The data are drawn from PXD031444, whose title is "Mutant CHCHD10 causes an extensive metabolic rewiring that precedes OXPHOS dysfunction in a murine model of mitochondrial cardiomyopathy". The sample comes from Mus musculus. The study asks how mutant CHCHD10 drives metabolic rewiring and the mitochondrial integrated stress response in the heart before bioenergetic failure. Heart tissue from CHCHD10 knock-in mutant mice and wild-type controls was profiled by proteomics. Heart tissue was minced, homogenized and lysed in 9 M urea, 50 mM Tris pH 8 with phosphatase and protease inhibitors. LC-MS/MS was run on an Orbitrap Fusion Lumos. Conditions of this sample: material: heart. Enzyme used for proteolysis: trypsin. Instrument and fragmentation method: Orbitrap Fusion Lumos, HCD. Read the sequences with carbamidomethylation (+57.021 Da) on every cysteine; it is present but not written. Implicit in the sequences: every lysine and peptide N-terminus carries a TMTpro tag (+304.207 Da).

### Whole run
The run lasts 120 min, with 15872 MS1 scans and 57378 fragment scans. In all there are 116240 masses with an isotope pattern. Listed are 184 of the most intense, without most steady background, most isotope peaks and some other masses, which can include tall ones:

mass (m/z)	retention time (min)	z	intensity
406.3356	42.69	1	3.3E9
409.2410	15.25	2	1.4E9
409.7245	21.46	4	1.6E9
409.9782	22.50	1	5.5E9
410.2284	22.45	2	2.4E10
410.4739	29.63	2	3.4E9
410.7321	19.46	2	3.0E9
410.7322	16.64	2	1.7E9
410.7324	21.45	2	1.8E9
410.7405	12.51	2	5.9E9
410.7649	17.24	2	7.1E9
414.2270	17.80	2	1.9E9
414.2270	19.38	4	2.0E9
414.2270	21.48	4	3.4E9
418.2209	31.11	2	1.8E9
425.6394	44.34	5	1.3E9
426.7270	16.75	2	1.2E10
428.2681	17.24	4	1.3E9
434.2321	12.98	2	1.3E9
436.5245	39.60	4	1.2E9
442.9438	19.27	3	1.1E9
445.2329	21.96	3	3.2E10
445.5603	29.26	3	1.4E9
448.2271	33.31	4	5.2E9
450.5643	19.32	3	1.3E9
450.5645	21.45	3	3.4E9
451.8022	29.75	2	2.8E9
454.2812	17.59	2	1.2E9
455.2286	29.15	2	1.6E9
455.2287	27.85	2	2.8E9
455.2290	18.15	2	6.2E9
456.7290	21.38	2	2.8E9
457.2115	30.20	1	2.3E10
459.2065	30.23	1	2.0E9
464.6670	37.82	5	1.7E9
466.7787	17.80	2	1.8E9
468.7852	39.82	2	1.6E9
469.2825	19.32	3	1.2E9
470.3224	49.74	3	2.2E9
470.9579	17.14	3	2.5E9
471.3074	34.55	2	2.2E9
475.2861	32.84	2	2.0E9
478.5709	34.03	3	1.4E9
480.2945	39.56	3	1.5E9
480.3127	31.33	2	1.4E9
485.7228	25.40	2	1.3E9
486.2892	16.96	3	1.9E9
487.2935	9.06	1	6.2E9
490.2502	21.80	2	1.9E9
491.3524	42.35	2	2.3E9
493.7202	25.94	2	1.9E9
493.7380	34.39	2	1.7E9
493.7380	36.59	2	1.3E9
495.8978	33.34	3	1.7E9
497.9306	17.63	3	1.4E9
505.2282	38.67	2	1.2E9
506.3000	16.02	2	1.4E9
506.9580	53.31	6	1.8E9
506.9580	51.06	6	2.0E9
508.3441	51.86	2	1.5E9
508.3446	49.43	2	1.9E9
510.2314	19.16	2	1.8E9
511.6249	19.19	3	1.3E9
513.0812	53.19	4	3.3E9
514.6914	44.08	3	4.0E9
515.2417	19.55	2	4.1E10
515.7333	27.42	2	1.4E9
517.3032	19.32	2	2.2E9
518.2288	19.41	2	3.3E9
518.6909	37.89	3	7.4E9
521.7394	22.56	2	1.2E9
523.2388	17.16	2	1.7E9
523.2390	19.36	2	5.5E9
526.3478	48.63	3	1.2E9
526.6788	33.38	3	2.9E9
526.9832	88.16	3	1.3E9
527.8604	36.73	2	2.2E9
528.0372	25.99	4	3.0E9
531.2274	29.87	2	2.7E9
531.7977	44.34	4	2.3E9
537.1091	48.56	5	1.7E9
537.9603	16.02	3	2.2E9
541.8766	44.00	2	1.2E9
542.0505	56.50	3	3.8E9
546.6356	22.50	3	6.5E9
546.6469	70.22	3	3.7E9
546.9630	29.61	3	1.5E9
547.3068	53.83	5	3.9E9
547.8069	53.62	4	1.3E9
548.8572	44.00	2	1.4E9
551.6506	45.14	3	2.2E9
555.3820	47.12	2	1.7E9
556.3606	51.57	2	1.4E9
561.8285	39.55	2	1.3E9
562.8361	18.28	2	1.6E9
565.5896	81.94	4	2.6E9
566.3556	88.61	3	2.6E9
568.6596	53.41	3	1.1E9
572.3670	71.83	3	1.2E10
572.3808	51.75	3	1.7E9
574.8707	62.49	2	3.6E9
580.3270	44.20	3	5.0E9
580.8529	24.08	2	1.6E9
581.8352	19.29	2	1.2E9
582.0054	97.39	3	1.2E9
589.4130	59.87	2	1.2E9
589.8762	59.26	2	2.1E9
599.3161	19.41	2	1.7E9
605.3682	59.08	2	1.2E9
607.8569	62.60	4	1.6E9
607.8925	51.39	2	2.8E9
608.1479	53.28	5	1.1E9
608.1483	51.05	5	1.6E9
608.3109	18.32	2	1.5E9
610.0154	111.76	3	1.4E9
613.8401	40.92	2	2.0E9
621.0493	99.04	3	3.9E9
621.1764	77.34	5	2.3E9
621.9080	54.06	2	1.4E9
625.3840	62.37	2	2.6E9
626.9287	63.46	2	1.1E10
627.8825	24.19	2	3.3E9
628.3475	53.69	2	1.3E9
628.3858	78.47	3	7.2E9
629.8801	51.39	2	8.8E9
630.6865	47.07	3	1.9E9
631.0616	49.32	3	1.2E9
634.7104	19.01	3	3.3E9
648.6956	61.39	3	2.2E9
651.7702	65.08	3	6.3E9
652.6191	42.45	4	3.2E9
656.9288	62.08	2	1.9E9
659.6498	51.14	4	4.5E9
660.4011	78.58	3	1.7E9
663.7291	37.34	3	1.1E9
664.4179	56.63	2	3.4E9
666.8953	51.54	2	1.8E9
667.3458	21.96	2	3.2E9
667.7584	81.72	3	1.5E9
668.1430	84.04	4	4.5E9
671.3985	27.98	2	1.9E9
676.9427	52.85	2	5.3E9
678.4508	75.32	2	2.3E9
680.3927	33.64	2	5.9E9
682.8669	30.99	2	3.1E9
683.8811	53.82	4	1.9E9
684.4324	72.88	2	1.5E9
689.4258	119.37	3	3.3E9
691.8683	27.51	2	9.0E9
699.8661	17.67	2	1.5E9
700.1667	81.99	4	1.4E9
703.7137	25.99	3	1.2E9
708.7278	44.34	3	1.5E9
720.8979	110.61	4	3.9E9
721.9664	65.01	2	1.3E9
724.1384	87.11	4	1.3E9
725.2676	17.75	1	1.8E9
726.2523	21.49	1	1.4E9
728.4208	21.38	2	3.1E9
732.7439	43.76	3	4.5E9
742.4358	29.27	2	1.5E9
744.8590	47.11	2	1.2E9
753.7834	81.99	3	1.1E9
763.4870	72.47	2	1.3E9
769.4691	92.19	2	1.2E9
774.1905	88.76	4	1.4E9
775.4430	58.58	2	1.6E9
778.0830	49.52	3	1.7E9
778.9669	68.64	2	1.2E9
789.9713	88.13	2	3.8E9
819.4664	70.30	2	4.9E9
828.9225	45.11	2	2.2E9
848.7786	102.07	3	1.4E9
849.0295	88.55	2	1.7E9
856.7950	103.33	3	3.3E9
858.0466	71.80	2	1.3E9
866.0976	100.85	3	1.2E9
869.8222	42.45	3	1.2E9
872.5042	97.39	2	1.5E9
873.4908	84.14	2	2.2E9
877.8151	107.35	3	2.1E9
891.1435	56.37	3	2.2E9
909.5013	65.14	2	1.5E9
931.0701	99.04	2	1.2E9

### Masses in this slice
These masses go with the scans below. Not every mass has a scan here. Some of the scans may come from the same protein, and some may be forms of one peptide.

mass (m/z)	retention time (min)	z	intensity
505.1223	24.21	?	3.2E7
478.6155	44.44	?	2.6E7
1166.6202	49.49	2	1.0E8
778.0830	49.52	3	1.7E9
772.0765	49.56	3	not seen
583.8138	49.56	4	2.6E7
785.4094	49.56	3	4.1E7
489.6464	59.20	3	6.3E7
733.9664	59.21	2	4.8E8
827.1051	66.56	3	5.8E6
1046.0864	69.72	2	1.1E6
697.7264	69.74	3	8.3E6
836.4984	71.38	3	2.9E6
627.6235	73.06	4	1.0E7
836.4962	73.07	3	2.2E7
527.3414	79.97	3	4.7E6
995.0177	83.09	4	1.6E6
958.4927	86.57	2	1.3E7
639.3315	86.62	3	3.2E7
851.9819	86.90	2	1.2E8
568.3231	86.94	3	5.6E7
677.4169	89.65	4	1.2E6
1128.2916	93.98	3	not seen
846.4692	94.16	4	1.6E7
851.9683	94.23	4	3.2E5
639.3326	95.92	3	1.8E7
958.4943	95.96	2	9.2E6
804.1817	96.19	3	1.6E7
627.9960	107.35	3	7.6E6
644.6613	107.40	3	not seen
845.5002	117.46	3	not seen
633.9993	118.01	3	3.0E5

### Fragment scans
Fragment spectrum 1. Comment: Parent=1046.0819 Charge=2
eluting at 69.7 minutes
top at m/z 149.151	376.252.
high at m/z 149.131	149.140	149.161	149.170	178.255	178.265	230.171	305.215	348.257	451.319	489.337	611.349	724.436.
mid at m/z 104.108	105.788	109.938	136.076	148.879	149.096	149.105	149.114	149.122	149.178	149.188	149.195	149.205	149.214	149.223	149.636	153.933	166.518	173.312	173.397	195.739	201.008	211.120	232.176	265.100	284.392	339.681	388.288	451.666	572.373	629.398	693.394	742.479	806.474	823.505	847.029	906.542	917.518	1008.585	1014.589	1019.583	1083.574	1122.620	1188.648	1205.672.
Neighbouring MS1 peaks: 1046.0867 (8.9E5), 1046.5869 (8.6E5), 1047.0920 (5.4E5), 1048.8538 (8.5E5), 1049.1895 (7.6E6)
Peak labels:
y1: 451.319
y2: 611.349
y3: 724.436
y4: 823.505
y6: 1008.585
y7: 1122.620
b1: 376.252
b2: 489.337
b4: 693.394
b5: 806.474
b7: 1083.574
b3-CH4SO: 572.373
b4-CH4SO: 629.398
b5-CH4SO: 742.479
b7-CH4SO: 1019.583
a1: 348.257
imm(Y): 136.076
intact tag: 305.215
Sequence: ALM[+15.9949]GLYNGQVLCK [99%]

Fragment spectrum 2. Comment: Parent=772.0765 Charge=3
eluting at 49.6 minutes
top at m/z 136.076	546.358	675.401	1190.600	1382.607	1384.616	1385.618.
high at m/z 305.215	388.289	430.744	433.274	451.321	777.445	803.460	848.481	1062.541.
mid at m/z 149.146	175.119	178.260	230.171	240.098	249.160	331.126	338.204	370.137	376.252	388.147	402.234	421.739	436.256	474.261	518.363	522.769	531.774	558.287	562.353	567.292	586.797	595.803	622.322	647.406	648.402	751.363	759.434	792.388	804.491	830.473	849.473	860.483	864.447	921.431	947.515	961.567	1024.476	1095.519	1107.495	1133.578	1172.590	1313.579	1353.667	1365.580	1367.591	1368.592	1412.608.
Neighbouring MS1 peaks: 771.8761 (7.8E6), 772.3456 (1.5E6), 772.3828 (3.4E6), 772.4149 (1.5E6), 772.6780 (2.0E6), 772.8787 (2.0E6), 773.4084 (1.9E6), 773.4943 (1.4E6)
Peak labels:
y1: 451.321
y3: 648.402
y4: 777.445
y5: 848.481
y6: 961.567
b1: 376.252
b2: 433.274
b3: 546.358
b4: 675.401
b5: 803.460
b6: 860.483
b7: 947.515
b8: 1062.541
b9: 1133.578
b10: 1190.600
b11: 1353.667
y2-NH3: 562.353
y4-H2O: 759.434
y5-H2O: 830.473
b10-H2O: 1172.590
a3: 518.363
a4: 647.406
GSDA internal: 331.126
QGSD internal: 388.147
imm(Y): 136.076
intact tag: 305.215
Sequence: AGLEQGSDAGYLAES[-18.0106]QK [85%]

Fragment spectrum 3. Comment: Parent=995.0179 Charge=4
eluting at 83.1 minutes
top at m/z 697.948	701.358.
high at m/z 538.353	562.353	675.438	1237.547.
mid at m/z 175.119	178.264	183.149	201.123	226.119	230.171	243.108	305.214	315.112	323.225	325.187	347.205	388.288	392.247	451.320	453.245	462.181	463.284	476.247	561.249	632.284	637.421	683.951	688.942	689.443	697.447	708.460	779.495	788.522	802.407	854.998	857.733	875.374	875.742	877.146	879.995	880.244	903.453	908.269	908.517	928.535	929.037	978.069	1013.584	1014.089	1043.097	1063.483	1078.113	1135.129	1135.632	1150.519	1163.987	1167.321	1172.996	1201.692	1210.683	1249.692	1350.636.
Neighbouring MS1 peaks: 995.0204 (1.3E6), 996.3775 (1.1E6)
Peak labels:
y1: 175.119
y3: 347.205
y4: 476.247
y6: 701.358
y7: 802.407
y8: 903.453
y9: 1063.483
y10: 1150.519
y11: 1237.547
y12: 1350.636
b1: 392.247
b2: 463.284
b3: 562.353
b4: 675.438
b5: 788.522
b8++: 697.948
b11++: 854.998
b12++: 928.535
b13++: 978.069
b14++: 1013.584
b17++: 1135.129
b8-H2O++: 688.942
IS internal: 201.123
PQ internal: 226.119
PGC internal: 315.112
PGCF internal: 462.181
PGCFV internal: 561.249
PGCFVA internal: 632.284
intact tag: 305.214
b8-H2O++ iso1: 689.443
b12++ iso1: 929.037
b14++ iso1: 1014.089
b17++ iso1: 1135.632
Sequence: SAVLISSKPGCFVAGADINMLSSCTTPQEATR [99%]

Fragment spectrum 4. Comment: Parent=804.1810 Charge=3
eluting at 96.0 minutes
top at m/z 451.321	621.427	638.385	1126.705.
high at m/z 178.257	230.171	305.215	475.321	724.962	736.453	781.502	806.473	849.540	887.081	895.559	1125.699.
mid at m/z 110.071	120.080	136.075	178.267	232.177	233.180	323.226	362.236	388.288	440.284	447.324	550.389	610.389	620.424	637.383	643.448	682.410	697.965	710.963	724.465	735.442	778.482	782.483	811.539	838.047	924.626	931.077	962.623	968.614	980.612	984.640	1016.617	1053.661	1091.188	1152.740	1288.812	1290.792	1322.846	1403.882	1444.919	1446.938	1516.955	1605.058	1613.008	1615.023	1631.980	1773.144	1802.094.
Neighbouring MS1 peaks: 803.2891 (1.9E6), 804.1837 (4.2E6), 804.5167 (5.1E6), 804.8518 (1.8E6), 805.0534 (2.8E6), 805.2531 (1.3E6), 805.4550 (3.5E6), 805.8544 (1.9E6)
Peak labels:
y1: 451.321
y2: 550.389
y3: 621.427
y4: 736.453
y5: 849.540
y6: 962.623
y7++: 697.965
y9: 1605.058
y11: 1773.144
y11++: 887.081
y12++: 968.614
b1: 362.236
b2: 475.321
b3: 638.385
b4: 735.442
b5: 806.473
b7: 1016.617
b8++: 724.962
b9++: 781.502
b10++: 838.047
b11++: 895.559
b12++: 931.077
b13++: 980.612
a2: 447.324
a3: 610.389
a5: 778.482
PLK internal: 643.448
PAPLK internal: 811.539
PAPLKI internal: 924.626
PLKIID internal: 984.640
imm(Y): 136.075
intact tag: 305.215
Sequence: GLYPAPLKIIDAVK [99%]

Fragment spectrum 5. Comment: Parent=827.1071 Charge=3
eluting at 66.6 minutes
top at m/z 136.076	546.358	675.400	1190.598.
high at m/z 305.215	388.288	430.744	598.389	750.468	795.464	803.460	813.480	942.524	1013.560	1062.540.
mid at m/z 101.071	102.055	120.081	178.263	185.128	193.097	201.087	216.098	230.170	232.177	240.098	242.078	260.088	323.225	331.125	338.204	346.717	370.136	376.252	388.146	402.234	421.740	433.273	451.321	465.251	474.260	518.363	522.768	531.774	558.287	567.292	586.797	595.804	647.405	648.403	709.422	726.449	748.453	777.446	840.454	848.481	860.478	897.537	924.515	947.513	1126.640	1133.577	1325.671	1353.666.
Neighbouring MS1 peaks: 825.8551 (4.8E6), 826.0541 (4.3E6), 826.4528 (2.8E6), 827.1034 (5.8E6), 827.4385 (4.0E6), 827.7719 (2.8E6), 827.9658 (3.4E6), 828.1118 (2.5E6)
Against scan 2, the neutral mass is about 165.09 Da heavier. The peaks in common include scan 2's b4, b5, b6, b7, b8, b9, b10 and b11. Shifted by that mass: that scan's y3 to 813.480 (y4 here), y4 to 942.524 (y5 here), y5 to 1013.560 (y6 here), y6 to 1126.640 (y7 here).
Peak labels:
y2: 598.389
y3: 726.449
y4: 813.480
y5: 942.524
y6: 1013.560
y7: 1126.640
b1: 376.252
b2: 433.273
b3: 546.358
b4: 675.400
b5: 803.460
b6: 860.478
b7: 947.513
b8: 1062.540
b9: 1133.577
b10: 1190.598
b11: 1353.666
y3-NH3: 709.422
y4-H2O: 795.464
y5-H2O: 924.515
a3: 518.363
a4: 647.405
a11: 1325.671
LA internal: 185.128
AE internal: 201.087
SQ internal: 216.098
GSD-H2O internal: 242.078
GSD internal: 260.088
GSDA internal: 331.125
QGSD internal: 388.146
SQK internal: 648.403
ESQK internal: 777.446
imm(Q): 101.071
imm(E): 102.055
imm(F): 120.081
imm(Y): 136.076
intact tag: 305.215
Sequence: AGLEQGSDAGYLAESQKF [99%]

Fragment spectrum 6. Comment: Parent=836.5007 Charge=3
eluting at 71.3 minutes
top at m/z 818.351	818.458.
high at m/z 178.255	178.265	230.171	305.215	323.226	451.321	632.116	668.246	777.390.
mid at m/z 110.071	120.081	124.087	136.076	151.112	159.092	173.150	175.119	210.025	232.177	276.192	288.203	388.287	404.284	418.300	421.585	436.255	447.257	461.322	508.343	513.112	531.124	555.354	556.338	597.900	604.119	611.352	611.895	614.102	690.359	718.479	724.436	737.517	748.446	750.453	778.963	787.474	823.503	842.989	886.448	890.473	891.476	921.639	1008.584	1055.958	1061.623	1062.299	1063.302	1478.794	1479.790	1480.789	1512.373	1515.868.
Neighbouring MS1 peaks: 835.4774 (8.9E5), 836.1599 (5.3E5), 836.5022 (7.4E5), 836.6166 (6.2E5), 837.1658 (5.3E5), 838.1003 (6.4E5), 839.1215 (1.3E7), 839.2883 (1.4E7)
Against scan 1, the neutral mass is about 416.33 Da heavier. Shared peaks include that scan's y1, y2, y3, y4 and y6.
Peak labels:
y1: 451.321
y2: 611.352
y3: 724.436
y4: 823.503
y6: 1008.584
b1: 737.517
b3: 921.639
b3++: 461.322
b5++: 555.354
b6++: 611.895
b8++: 750.453
b9++: 778.963
b10++: 842.989
imm(Y): 136.076
intact tag: 305.215
Sequence: KALMGLYNGQVLCK [90%]

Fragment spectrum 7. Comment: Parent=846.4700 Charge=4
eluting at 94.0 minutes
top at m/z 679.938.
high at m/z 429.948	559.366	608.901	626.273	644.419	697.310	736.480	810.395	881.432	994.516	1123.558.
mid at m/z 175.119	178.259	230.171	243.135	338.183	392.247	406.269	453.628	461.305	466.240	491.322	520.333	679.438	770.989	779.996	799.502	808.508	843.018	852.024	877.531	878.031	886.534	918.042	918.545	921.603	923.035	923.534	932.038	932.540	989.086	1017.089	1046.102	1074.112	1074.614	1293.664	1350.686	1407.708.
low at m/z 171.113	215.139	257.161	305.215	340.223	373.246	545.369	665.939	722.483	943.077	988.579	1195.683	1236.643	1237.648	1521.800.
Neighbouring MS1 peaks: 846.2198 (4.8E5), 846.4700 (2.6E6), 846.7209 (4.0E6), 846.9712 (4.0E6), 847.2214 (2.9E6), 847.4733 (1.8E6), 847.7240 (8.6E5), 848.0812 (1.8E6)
Peak labels:
y1: 175.119
y2: 338.183
y3: 466.240
y4: 626.273
y5: 697.310
y6: 810.395
y7: 881.432
y8: 994.516
y9: 1123.558
y10: 1236.643
y11: 1293.664
y12: 1350.686
y13: 1407.708
b1: 392.247
b3: 921.603
b3++: 461.305
b5++: 559.366
b6++: 608.901
b7++: 644.419
b8++: 679.938
b9++: 736.480
b10++: 779.996
b11++: 808.508
b12++: 852.024
b13++: 932.038
b14++: 988.579
b15++: 1017.089
b17++: 1074.112
b10-H2O++: 770.989
b11-H2O++: 799.502
b12-H2O++: 843.018
b13-H2O++: 923.035
b13-NH3++: 923.534
VA internal: 171.113
LE-CO internal: 215.139
LE internal: 243.135
intact tag: 305.215
b13++ iso1: 932.540
b14++ iso1: 989.086
b17++ iso1: 1074.614
y10 iso1: 1237.648
Sequence: SPKPVVAAISGSCLGGGLELAIACQYR [99%]

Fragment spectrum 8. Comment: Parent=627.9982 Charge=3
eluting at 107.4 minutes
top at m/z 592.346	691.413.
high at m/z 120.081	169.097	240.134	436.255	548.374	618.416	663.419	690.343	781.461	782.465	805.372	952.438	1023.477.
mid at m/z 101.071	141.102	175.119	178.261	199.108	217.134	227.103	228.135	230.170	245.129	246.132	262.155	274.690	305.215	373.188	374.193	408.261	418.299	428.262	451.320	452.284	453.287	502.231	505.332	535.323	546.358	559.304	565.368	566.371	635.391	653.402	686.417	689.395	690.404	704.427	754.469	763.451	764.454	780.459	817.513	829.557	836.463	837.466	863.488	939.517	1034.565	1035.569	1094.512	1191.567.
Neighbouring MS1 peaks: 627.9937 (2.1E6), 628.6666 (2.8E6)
Peak labels:
y1: 175.119
y4: 428.262
y5: 559.304
y6: 690.343
y7: 805.372
y8: 952.438
y9: 1023.477
y10: 1094.512
y11: 1191.567
b1: 436.255
b2: 535.323
b3: 592.346
b4: 691.413
a1: 408.261
a4: 663.419
PAA internal: 240.134
PAAFD internal: 502.231
imm(F): 120.081
intact tag: 305.215
Sequence: MVGVPAAFDMMLT[-18.0106]GR [85%]

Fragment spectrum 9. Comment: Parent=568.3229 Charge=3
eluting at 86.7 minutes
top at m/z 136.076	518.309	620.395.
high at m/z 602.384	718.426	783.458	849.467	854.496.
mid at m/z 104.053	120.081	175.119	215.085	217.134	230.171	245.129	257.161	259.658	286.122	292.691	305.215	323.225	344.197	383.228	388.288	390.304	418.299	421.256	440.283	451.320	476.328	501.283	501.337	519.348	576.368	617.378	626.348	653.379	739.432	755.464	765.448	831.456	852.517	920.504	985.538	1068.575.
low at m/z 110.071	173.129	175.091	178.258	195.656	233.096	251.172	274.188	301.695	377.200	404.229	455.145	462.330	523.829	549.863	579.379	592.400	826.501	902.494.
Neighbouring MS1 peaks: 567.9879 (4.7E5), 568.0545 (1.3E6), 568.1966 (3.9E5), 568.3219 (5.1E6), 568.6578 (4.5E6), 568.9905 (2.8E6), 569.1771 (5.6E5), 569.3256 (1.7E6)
Peak labels:
y1: 175.119
y2: 274.188
y3: 421.256
y4: 518.309
y4++: 259.658
y5: 617.378
y6: 718.426
y7: 849.467
y8: 920.504
b1: 418.299
b2: 519.348
b3: 620.395
b4: 783.458
b5: 854.496
b6: 985.538
y2-NH3: 257.161
y3-NH3: 404.229
y4-NH3: 501.283
y7-H2O: 831.456
y8-H2O: 902.494
b2-H2O: 501.337
b3-H2O: 602.384
b4-H2O: 765.448
b7-H2O: 1068.575
a1: 390.304
a3: 592.400
a4: 755.464
a5: 826.501
MT-H2O internal: 215.085
PF-CO internal: 217.134
MT internal: 233.096
PF internal: 245.129
VPF internal: 344.197
imm(M): 104.053
imm(F): 120.081
imm(Y): 136.076
intact tag: 305.215
Sequence: LTTYAMTVPFVR [99%]

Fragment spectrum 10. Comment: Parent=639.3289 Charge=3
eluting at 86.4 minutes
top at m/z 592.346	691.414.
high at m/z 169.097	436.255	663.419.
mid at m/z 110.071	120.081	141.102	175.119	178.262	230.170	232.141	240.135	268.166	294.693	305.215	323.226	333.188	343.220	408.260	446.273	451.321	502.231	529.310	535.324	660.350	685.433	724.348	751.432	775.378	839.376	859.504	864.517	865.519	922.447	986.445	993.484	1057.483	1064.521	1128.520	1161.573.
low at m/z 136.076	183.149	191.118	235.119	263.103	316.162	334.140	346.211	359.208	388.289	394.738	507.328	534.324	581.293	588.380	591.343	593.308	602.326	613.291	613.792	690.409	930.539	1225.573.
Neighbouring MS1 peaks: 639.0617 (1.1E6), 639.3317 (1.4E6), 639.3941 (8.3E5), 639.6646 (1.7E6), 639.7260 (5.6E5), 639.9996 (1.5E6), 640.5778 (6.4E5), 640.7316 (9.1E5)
Compared with scan 8, the neutral mass is about 33.99 Da heavier. The peaks in common include scan 8's b1, b2, b3, b4 and y1. Shifted by that mass: that scan's y5 to 593.308, y6 to 724.348, y7 to 839.376, y8 to 986.445, y9 to 1057.483.
Peak labels:
y1: 175.119
y2: 232.141
y3: 333.188
y4: 446.273
y5: 593.308
y6: 724.348
y7: 839.376
y8: 986.445
y9: 1057.483
y10: 1128.520
y11: 1225.573
y11++: 613.291
b1: 436.255
b2: 535.324
b3: 592.346
b4: 691.414
b6: 859.504
b7: 930.539
y3-NH3: 316.162
y5-CH4SO: 529.310
y6-CH4SO: 660.350
y7-CH4SO: 775.378
y8-CH4SO: 922.447
y9-CH4SO: 993.484
y10-CH4SO: 1064.521
y11-CH4SO: 1161.573
y11-CH4SO++: 581.293
a1: 408.260
a2: 507.328
a4: 663.419
PA-CO internal: 141.102
PA internal: 169.097
PAA internal: 240.135
FD internal: 263.103
VPA internal: 268.166
AFD internal: 334.140
PAAFD internal: 502.231
imm(F): 120.081
intact tag: 305.215
y11++ iso1: 613.792
Sequence: MVGVPAAFDMM[+15.9949]LTGR [95%]; or MVGVPAAFDM[+15.9949]MLTGR [5%]

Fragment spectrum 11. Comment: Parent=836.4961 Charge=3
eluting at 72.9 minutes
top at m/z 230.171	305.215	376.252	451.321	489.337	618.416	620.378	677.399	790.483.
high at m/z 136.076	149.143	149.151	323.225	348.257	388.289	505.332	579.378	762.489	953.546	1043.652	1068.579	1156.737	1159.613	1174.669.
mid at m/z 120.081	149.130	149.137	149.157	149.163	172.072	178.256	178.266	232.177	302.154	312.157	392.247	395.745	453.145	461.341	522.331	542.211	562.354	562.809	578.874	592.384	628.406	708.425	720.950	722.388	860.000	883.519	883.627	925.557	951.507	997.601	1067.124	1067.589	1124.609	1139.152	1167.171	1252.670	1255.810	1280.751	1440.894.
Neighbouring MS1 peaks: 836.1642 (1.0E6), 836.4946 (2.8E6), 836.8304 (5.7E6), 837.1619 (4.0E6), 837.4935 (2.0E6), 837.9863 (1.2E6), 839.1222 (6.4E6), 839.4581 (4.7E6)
Against scan 1, this peptide measures about 416.32 Da heavier. Recurring here: that scan's b1, b2 and y1.
Peak labels:
y1: 451.321
y2: 883.627
y3: 1043.652
y3++: 522.331
y4: 1156.737
y4++: 578.874
y5: 1255.810
y5++: 628.406
y7: 1440.894
y7++: 720.950
b1: 376.252
b2: 489.337
b3: 620.378
b4: 677.399
b5: 790.483
b6: 953.546
b7: 1067.589
b8: 1124.609
b9: 1252.670
a1: 348.257
a2: 461.341
a3: 592.384
a5: 762.489
a6: 925.557
NG internal: 172.072
LMG internal: 302.154
imm(Y): 136.076
intact tag: 305.215
Sequence: ALMGLYNGQVLCKK [99%]

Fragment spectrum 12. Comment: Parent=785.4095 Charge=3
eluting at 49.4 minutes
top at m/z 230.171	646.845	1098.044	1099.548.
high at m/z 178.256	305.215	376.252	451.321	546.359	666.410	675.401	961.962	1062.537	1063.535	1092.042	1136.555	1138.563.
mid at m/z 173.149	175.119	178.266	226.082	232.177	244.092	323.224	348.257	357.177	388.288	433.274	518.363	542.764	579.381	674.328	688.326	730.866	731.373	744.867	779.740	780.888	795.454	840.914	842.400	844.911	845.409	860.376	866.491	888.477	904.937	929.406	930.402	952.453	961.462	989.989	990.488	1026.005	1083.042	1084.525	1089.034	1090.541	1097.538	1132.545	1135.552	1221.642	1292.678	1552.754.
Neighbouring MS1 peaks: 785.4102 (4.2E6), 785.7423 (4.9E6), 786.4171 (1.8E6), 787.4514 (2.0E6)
Peak labels: -
Sequence: unidentified

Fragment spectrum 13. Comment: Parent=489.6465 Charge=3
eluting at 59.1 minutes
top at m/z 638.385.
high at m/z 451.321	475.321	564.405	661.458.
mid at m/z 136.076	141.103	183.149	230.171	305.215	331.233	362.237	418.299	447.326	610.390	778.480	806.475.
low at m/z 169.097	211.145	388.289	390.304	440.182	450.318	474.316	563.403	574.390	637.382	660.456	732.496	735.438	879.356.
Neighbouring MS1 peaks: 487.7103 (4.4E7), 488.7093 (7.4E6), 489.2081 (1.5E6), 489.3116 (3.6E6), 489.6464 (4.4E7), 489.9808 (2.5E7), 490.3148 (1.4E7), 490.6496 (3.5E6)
Compared with scan 4, this peptide measures about 943.60 Da lighter. Recurring here: that scan's b1, b2, b3, b4, b5 and y1. Shifted by that mass: scan 4's y9 to 661.458 (y3 here).
Peak labels:
y1: 451.321
y2: 564.405
y3: 661.458
y3++: 331.233
y4: 732.496
b1: 362.237
b2: 475.321
b3: 638.385
b4: 735.438
b5: 806.475
a2: 447.326
a3: 610.390
a5: 778.480
PA-CO internal: 141.103
PA internal: 169.097
PL-CO internal: 183.149
PL internal: 211.145
imm(Y): 136.076
intact tag: 305.215
Sequence: GLYPAPLK [99%]

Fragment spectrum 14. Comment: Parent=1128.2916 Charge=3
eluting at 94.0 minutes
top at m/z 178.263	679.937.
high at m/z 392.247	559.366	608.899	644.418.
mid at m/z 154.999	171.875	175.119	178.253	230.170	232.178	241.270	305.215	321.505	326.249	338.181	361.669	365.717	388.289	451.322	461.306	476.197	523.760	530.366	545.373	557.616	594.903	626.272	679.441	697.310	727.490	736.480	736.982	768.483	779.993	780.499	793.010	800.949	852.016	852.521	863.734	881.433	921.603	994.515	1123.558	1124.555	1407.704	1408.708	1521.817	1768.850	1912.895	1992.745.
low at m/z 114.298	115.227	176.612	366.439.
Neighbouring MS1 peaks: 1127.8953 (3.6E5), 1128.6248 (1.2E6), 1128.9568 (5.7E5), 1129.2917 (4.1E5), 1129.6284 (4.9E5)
The same neutral mass as scan 7, in a different charge state and at about the same time. Shared peaks include that scan's y1, y2, y4, y5, y7, y8, y9 and y13.
Peak labels:
y1: 175.119
y2: 338.181
y4: 626.272
y5: 697.310
y7: 881.433
y8: 994.515
y9: 1123.558
y13: 1407.704
b1: 392.247
b3: 921.603
b3++: 461.306
b5++: 559.366
b6++: 608.899
b7++: 644.418
b8++: 679.937
b9++: 736.480
b10++: 779.993
b12++: 852.016
PK internal: 530.366
intact tag: 305.215
b9++ iso1: 736.982
b10++ iso1: 780.499
b12++ iso1: 852.521
y9 iso1: 1124.555
y13 iso1: 1408.708
Sequence: SPKPVVAAISGSCLGGGLELAIACQYR [99%]

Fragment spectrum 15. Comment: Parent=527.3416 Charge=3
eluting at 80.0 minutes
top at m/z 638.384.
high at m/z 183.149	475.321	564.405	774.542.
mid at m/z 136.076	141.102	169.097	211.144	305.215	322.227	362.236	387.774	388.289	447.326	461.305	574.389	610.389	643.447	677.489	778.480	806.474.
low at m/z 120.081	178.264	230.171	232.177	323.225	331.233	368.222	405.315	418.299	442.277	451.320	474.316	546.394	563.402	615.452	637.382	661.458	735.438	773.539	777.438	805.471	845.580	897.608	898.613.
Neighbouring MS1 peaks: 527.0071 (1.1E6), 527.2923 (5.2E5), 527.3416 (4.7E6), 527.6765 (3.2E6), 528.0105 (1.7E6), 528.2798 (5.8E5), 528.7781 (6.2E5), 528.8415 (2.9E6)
Compared with scan 13, this peptide measures about 113.09 Da heavier. Shared peaks include that scan's b1, b2, b3, b4 and b5. Moved by the same mass, divided by the ion's charge: scan 13's y1 to 564.405 (y2 here), y2 to 677.489 (y3 here), y3 to 774.542 (y4 here), y3++ to 387.774 (y4++ here), y4 to 845.580 (y5 here).
Peak labels:
y2: 564.405
y3: 677.489
y4: 774.542
y4++: 387.774
y5: 845.580
b1: 362.236
b2: 475.321
b3: 638.384
b4: 735.438
b5: 806.474
y2-H2O: 546.394
a2: 447.326
a3: 610.389
a5: 778.480
PA-CO internal: 141.102
PA internal: 169.097
PL-CO internal: 183.149
PL internal: 211.144
PLK internal: 643.447
imm(Y): 136.076
intact tag: 305.215
Sequence: GLYPAPLKI [99%]

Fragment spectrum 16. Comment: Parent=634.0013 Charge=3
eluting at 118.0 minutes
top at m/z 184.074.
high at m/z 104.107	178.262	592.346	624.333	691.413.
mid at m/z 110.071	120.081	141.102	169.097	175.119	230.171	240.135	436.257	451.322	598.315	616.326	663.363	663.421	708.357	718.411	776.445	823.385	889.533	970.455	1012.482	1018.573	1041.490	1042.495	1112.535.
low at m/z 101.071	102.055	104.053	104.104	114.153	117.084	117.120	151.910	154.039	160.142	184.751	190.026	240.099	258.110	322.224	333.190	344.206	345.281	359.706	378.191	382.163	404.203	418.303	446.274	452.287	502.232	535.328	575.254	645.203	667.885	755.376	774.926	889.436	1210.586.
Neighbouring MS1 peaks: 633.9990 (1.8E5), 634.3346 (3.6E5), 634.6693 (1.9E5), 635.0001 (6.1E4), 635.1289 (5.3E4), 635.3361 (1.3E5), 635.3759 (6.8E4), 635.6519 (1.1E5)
Against scan 10, the neutral mass is about 15.98 Da lighter. The peaks in common include that scan's b1, b2, b3, b4, y1, y3 and y4. Moved by the same mass: that scan's y6 to 708.357, y7 to 823.385, y8 to 970.455, y9 to 1041.490, y10 to 1112.535.
Peak labels:
y1: 175.119
y3: 333.190
y4: 446.274
y6: 708.357
y7: 823.385
y8: 970.455
y9: 1041.490
y10: 1112.535
b1: 436.257
b2: 535.328
b3: 592.346
b4: 691.413
a4: 663.421
PAA internal: 240.135
PAAFD internal: 502.232
imm(M): 104.053
imm(F): 120.081
y9 iso1: 1042.495
Sequence: MVGVPAAFDMMLTGR [99%]
Likely co-fragmented peptide: FGDMQEIIQNFVR (3+), giving b3 624.333, y5 663.363, b4 755.376, y6 776.445, y7 889.533, b6 1012.482, y8 1018.573

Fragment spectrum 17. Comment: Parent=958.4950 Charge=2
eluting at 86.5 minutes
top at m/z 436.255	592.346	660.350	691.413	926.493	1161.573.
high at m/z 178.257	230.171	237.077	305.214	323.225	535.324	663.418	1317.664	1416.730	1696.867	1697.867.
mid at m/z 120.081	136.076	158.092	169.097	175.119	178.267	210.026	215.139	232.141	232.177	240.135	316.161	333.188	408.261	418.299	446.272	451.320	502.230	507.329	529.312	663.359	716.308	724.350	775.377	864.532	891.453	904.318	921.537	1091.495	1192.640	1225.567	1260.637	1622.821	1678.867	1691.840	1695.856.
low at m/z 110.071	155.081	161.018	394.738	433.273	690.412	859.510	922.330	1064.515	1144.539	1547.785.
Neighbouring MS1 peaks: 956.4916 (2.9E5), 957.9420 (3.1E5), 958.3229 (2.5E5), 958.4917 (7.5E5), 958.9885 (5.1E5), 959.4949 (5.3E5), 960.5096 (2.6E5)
The same neutral mass as scan 10, at another charge and at about the same time. A modification may sit on another residue here, which would move the fragments between the two sites. Shared peaks include that scan's b4, b6, y1, y2, y3, y4, y6 and y11.
Peak labels:
y1: 175.119
y2: 232.141
y3: 333.188
y4: 446.272
y6: 724.350
y11: 1225.567
b1: 436.255
b2: 535.324
b3: 592.346
b4: 691.413
b6: 859.510
b9: 1192.640
y1-NH3: 158.092
y3-NH3: 316.161
y6-CH4SO: 660.350
y7-CH4SO: 775.377
y10-CH4SO: 1064.515
y11-CH4SO: 1161.573
y12-CH4SO: 1260.637
y13-CH4SO: 1317.664
y14-CH4SO: 1416.730
a1: 408.261
a2: 507.329
a4: 663.418
parent-CH4SO++: 926.493
PAA internal: 240.135
PAAFD internal: 502.230
imm(F): 120.081
intact tag: 305.214
Sequence: MVGVPAAFDM[+15.9949]MLTGR [60%]; or MVGVPAAFDMM[+15.9949]LTGR [40%]

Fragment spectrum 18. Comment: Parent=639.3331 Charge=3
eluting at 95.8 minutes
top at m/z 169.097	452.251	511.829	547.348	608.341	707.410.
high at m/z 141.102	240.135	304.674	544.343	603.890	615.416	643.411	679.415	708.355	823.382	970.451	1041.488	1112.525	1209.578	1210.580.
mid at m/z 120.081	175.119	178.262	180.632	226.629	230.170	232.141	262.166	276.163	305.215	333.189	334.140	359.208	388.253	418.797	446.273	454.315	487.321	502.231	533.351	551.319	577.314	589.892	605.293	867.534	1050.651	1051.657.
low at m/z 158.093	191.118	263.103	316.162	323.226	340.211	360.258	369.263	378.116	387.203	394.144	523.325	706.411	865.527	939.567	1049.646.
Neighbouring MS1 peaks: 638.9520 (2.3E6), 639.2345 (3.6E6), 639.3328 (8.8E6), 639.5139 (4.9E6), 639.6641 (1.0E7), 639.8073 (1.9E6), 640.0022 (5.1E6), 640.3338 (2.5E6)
Same precursor as scan 10, but 9 min later. A modification may sit on another residue here, which would move the fragments between the two sites. The peaks in common include that scan's y1, y2, y3 and y4.
Peak labels:
y1: 175.119
y2: 232.141
y3: 333.189
y4: 446.273
y5: 577.314
y6: 708.355
y7: 823.382
y8: 970.451
y9: 1041.488
y10: 1112.525
y11: 1209.578
y11++: 605.293
b1: 452.251
b2: 551.319
b3: 608.341
b4: 707.410
y1-NH3: 158.093
y3-NH3: 316.162
b2-CH4SO: 487.321
b3-CH4SO: 544.343
b4-CH4SO: 643.411
a2: 523.325
a4: 679.415
PA-CO internal: 141.102
PA internal: 169.097
PAA internal: 240.135
FD internal: 263.103
AFD internal: 334.140
DMM internal: 378.116
PAAF internal: 387.203
FDM internal: 394.144
PAAFD internal: 502.231
imm(F): 120.081
intact tag: 305.215
y11 iso1: 1210.580
Sequence: M[+15.9949]VGVPAAFDMMLTGR [99%]

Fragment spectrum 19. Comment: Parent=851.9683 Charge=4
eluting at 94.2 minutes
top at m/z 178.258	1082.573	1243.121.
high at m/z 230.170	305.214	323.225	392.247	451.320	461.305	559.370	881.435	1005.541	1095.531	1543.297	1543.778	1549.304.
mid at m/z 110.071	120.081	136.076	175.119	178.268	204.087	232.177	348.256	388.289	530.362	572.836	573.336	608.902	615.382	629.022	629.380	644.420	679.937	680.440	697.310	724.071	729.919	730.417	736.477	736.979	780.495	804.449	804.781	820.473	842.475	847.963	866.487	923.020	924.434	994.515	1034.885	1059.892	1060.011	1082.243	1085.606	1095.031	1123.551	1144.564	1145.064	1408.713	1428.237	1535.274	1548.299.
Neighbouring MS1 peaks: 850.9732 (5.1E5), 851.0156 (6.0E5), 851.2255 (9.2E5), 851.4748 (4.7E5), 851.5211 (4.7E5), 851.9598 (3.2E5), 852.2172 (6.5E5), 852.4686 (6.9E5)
Peak labels:
y1: 175.119
y5: 697.310
y7: 881.435
y8: 994.515
y21++: 1095.031
y22++: 1144.564
b1: 392.247
b3++: 461.305
b5++: 559.370
b6++: 608.902
b7++: 644.420
b8++: 679.937
b9++: 736.477
imm(Y): 136.076
intact tag: 305.214
b8++ iso1: 680.440
b9++ iso1: 736.979
y21++ iso1: 1095.531
y22++ iso1: 1145.064
Sequence: SPKPVVAAISGSCLGGGLELAIACQYR + a sodium ion in place of a proton (+21.982 Da) (site open) [40%]

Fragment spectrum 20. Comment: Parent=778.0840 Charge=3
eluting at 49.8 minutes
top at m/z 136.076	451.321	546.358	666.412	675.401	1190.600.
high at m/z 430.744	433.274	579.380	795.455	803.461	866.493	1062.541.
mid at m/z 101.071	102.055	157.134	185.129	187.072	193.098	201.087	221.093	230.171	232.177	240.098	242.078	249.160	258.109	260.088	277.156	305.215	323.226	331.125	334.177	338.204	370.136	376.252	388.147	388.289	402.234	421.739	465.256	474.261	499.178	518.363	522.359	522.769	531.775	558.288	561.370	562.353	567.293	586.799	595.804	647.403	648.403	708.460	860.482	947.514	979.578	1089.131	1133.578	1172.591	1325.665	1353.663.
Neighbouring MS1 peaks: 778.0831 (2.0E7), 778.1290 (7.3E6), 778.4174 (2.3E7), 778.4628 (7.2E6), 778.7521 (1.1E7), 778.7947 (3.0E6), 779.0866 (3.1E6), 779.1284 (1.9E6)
Compared with scan 2, this peptide measures about 18.02 Da heavier. Shared peaks include that scan's b5, b6, b7, b8, b9, b10, b11 and y1. Moved by the same mass: scan 2's y3 to 666.412, y4 to 795.455, y5 to 866.493, y6 to 979.578.
Peak labels:
y1: 451.321
y2: 579.380
y3: 666.412
y4: 795.455
y5: 866.493
y6: 979.578
b1: 376.252
b2: 433.274
b3: 546.358
b4: 675.401
b5: 803.461
b6: 860.482
b7: 947.514
b8: 1062.541
b9: 1133.578
b10: 1190.600
b11: 1353.663
y2-H2O: 561.370
y2-NH3: 562.353
y3-H2O: 648.403
b10-H2O: 1172.591
a3: 518.363
a4: 647.403
a11: 1325.665
LA-CO internal: 157.134
LA internal: 185.129
DA internal: 187.072
GY-CO internal: 193.098
AE internal: 201.087
GY internal: 221.093
EQ-H2O internal: 240.098
GSD-H2O internal: 242.078
YL-CO internal: 249.160
EQ internal: 258.109
GSD internal: 260.088
YL internal: 277.156
GSDA internal: 331.125
GYL internal: 334.177
QGSD internal: 388.147
imm(Q): 101.071
imm(E): 102.055
imm(Y): 136.076
intact tag: 305.215
Sequence: AGLEQGSDAGYLAESQK [99%]

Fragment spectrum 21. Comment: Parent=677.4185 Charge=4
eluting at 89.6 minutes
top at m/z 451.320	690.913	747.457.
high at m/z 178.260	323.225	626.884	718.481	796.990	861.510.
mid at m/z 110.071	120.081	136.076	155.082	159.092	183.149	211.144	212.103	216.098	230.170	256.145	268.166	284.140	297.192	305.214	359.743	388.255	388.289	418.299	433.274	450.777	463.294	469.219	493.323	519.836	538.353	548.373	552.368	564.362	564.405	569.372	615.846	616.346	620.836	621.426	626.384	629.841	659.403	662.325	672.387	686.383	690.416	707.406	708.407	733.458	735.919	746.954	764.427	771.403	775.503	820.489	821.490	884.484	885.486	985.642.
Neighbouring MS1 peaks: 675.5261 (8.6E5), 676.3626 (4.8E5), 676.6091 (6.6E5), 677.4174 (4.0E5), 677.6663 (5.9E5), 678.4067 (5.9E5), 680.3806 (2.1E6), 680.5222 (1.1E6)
Peak labels:
y1: 451.320
y2: 564.405
y3: 621.426
y4: 718.481
y4++: 359.743
y5: 775.503
y5++: 388.255
y7: 985.642
y7++: 493.323
b3++: 463.294
b4++: 519.836
b5++: 569.372
b6++: 626.884
b7++: 690.913
b8++: 747.457
b9++: 796.990
b10++: 861.510
GP internal: 155.082
PL-CO internal: 183.149
PL internal: 211.144
GPG internal: 212.103
PLG internal: 268.166
intact tag: 305.214
Sequence: KMGLVDQLVEPLGPGIK [99%]

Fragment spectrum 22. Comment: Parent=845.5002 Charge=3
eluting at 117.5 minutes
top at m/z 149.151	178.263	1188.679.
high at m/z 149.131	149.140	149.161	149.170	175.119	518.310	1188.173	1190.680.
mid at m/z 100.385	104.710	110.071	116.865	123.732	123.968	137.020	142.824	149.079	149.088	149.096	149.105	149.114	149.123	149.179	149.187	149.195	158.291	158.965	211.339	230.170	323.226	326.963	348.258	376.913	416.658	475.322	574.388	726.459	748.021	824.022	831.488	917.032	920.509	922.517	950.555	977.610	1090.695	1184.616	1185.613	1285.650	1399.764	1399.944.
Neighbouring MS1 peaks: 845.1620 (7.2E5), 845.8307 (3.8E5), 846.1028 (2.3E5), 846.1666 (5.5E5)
Peak labels:
y1: 175.119
y4: 518.310
y8: 920.509
y10: 1184.616
y11: 1285.650
b2: 475.322
b3: 574.388
b12-NH3++: 950.555
y10 iso1: 1185.613
Sequence: GLVEKLTTYAMTVPFVR as its M+1 isotope [85%]

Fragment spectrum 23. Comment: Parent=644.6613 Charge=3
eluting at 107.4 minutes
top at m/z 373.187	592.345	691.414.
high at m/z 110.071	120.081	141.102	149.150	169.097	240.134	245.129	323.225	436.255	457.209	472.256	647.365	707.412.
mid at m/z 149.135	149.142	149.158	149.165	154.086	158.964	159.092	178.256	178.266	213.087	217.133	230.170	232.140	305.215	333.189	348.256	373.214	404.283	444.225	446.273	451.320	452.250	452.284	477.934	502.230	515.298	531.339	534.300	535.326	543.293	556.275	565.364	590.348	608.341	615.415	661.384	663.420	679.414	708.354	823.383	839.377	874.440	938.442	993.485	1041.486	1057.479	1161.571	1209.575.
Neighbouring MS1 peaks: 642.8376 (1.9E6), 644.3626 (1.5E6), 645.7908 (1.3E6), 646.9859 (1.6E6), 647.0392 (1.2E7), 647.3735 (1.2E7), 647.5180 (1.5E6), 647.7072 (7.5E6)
Peak labels:
y2: 232.140
y3: 333.189
y4: 446.273
b1: 436.255
b2: 535.326
b3: 592.345
b4: 691.414
y8-CH4SO: 938.442
a4: 663.420
PAA internal: 240.134
PAAFD internal: 502.230
imm(F): 120.081
intact tag: 305.215
Sequence: MVGVPAAFDM[+15.9949]M[+15.9949]LTGR [40%]; or M[+15.9949]VGVPAAFDM[+15.9949]MLTGR [25%]; or M[+15.9949]VGVPAAFDMM[+15.9949]LTGR [20%]; or MVGVP[+15.9949]AAFDMM[+15.9949]LTGR [5%]

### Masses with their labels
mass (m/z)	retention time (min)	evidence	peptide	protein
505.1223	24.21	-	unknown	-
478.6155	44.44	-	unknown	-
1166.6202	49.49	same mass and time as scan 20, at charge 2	AGLEQGSDAGYLAESQK	Hadha
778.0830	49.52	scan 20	AGLEQGSDAGYLAESQK	Hadha
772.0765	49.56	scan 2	AGLEQGSDAGYLAES[-18.0106]QK	Hadha
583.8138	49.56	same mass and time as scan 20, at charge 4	AGLEQGSDAGYLAESQK	Hadha
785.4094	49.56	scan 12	unknown	-
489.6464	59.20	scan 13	GLYPAPLK	Hadha
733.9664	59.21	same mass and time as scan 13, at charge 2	GLYPAPLK	Hadha
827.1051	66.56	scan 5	AGLEQGSDAGYLAESQKF	Hadha
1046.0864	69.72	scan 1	ALM[+15.9949]GLYNGQVLCK	Hadha
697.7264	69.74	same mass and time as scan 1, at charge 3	ALM[+15.9949]GLYNGQVLCK	Hadha
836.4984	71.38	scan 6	KALMGLYNGQVLCK	Hadha
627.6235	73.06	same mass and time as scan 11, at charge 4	ALMGLYNGQVLCKK	Hadha
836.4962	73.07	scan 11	ALMGLYNGQVLCKK	Hadha
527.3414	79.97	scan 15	GLYPAPLKI	Hadha
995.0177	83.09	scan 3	SAVLISSKPGCFVAGADINMLSSCTTPQEATR	Hadha
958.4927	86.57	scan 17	MVGVPAAFDM[+15.9949]MLTGR (site uncertain)	Hadha
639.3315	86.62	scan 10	MVGVPAAFDMM[+15.9949]LTGR (site uncertain)	Hadha
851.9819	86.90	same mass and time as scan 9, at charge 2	LTTYAMTVPFVR	Hadha
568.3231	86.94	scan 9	LTTYAMTVPFVR	Hadha
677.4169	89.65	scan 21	KMGLVDQLVEPLGPGIK	Hadha
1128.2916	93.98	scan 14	SPKPVVAAISGSCLGGGLELAIACQYR	Hadha
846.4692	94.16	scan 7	SPKPVVAAISGSCLGGGLELAIACQYR	Hadha
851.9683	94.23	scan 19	SPKPVVAAISGSCLGGGLELAIACQYR with a sodium ion in place of a proton (+21.982 Da) (unlocalised) (only a guess)	Hadha, if the peptide is right
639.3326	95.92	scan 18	M[+15.9949]VGVPAAFDMMLTGR	Hadha
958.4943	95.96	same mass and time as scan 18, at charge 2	M[+15.9949]VGVPAAFDMMLTGR	Hadha
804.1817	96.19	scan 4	GLYPAPLKIIDAVK	Hadha
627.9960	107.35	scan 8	MVGVPAAFDMMLT[-18.0106]GR	Hadha
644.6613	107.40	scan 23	MVGVPAAFDM[+15.9949]M[+15.9949]LTGR (site uncertain)	Hadha
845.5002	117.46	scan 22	GLVEKLTTYAMTVPFVR as its M+1 isotope	Hadha
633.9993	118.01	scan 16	MVGVPAAFDMMLTGR	Hadha

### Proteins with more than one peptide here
- Scans 1, 2, 3, 4, 5, 6, 7, 8, 9, 10, 11, 13, 14, 15, 16, 17, 18, 20, 21, 22 and 23: 14 peptides of Trifunctional enzyme subunit alpha, mitochondrial (Hadha, Q8BMS1). These scans cover residues 87-118, 133-159, 191-205, 214-230, 263-279, 296-327 and 337-351 of its 763 residues. Scan 19 may belong here too.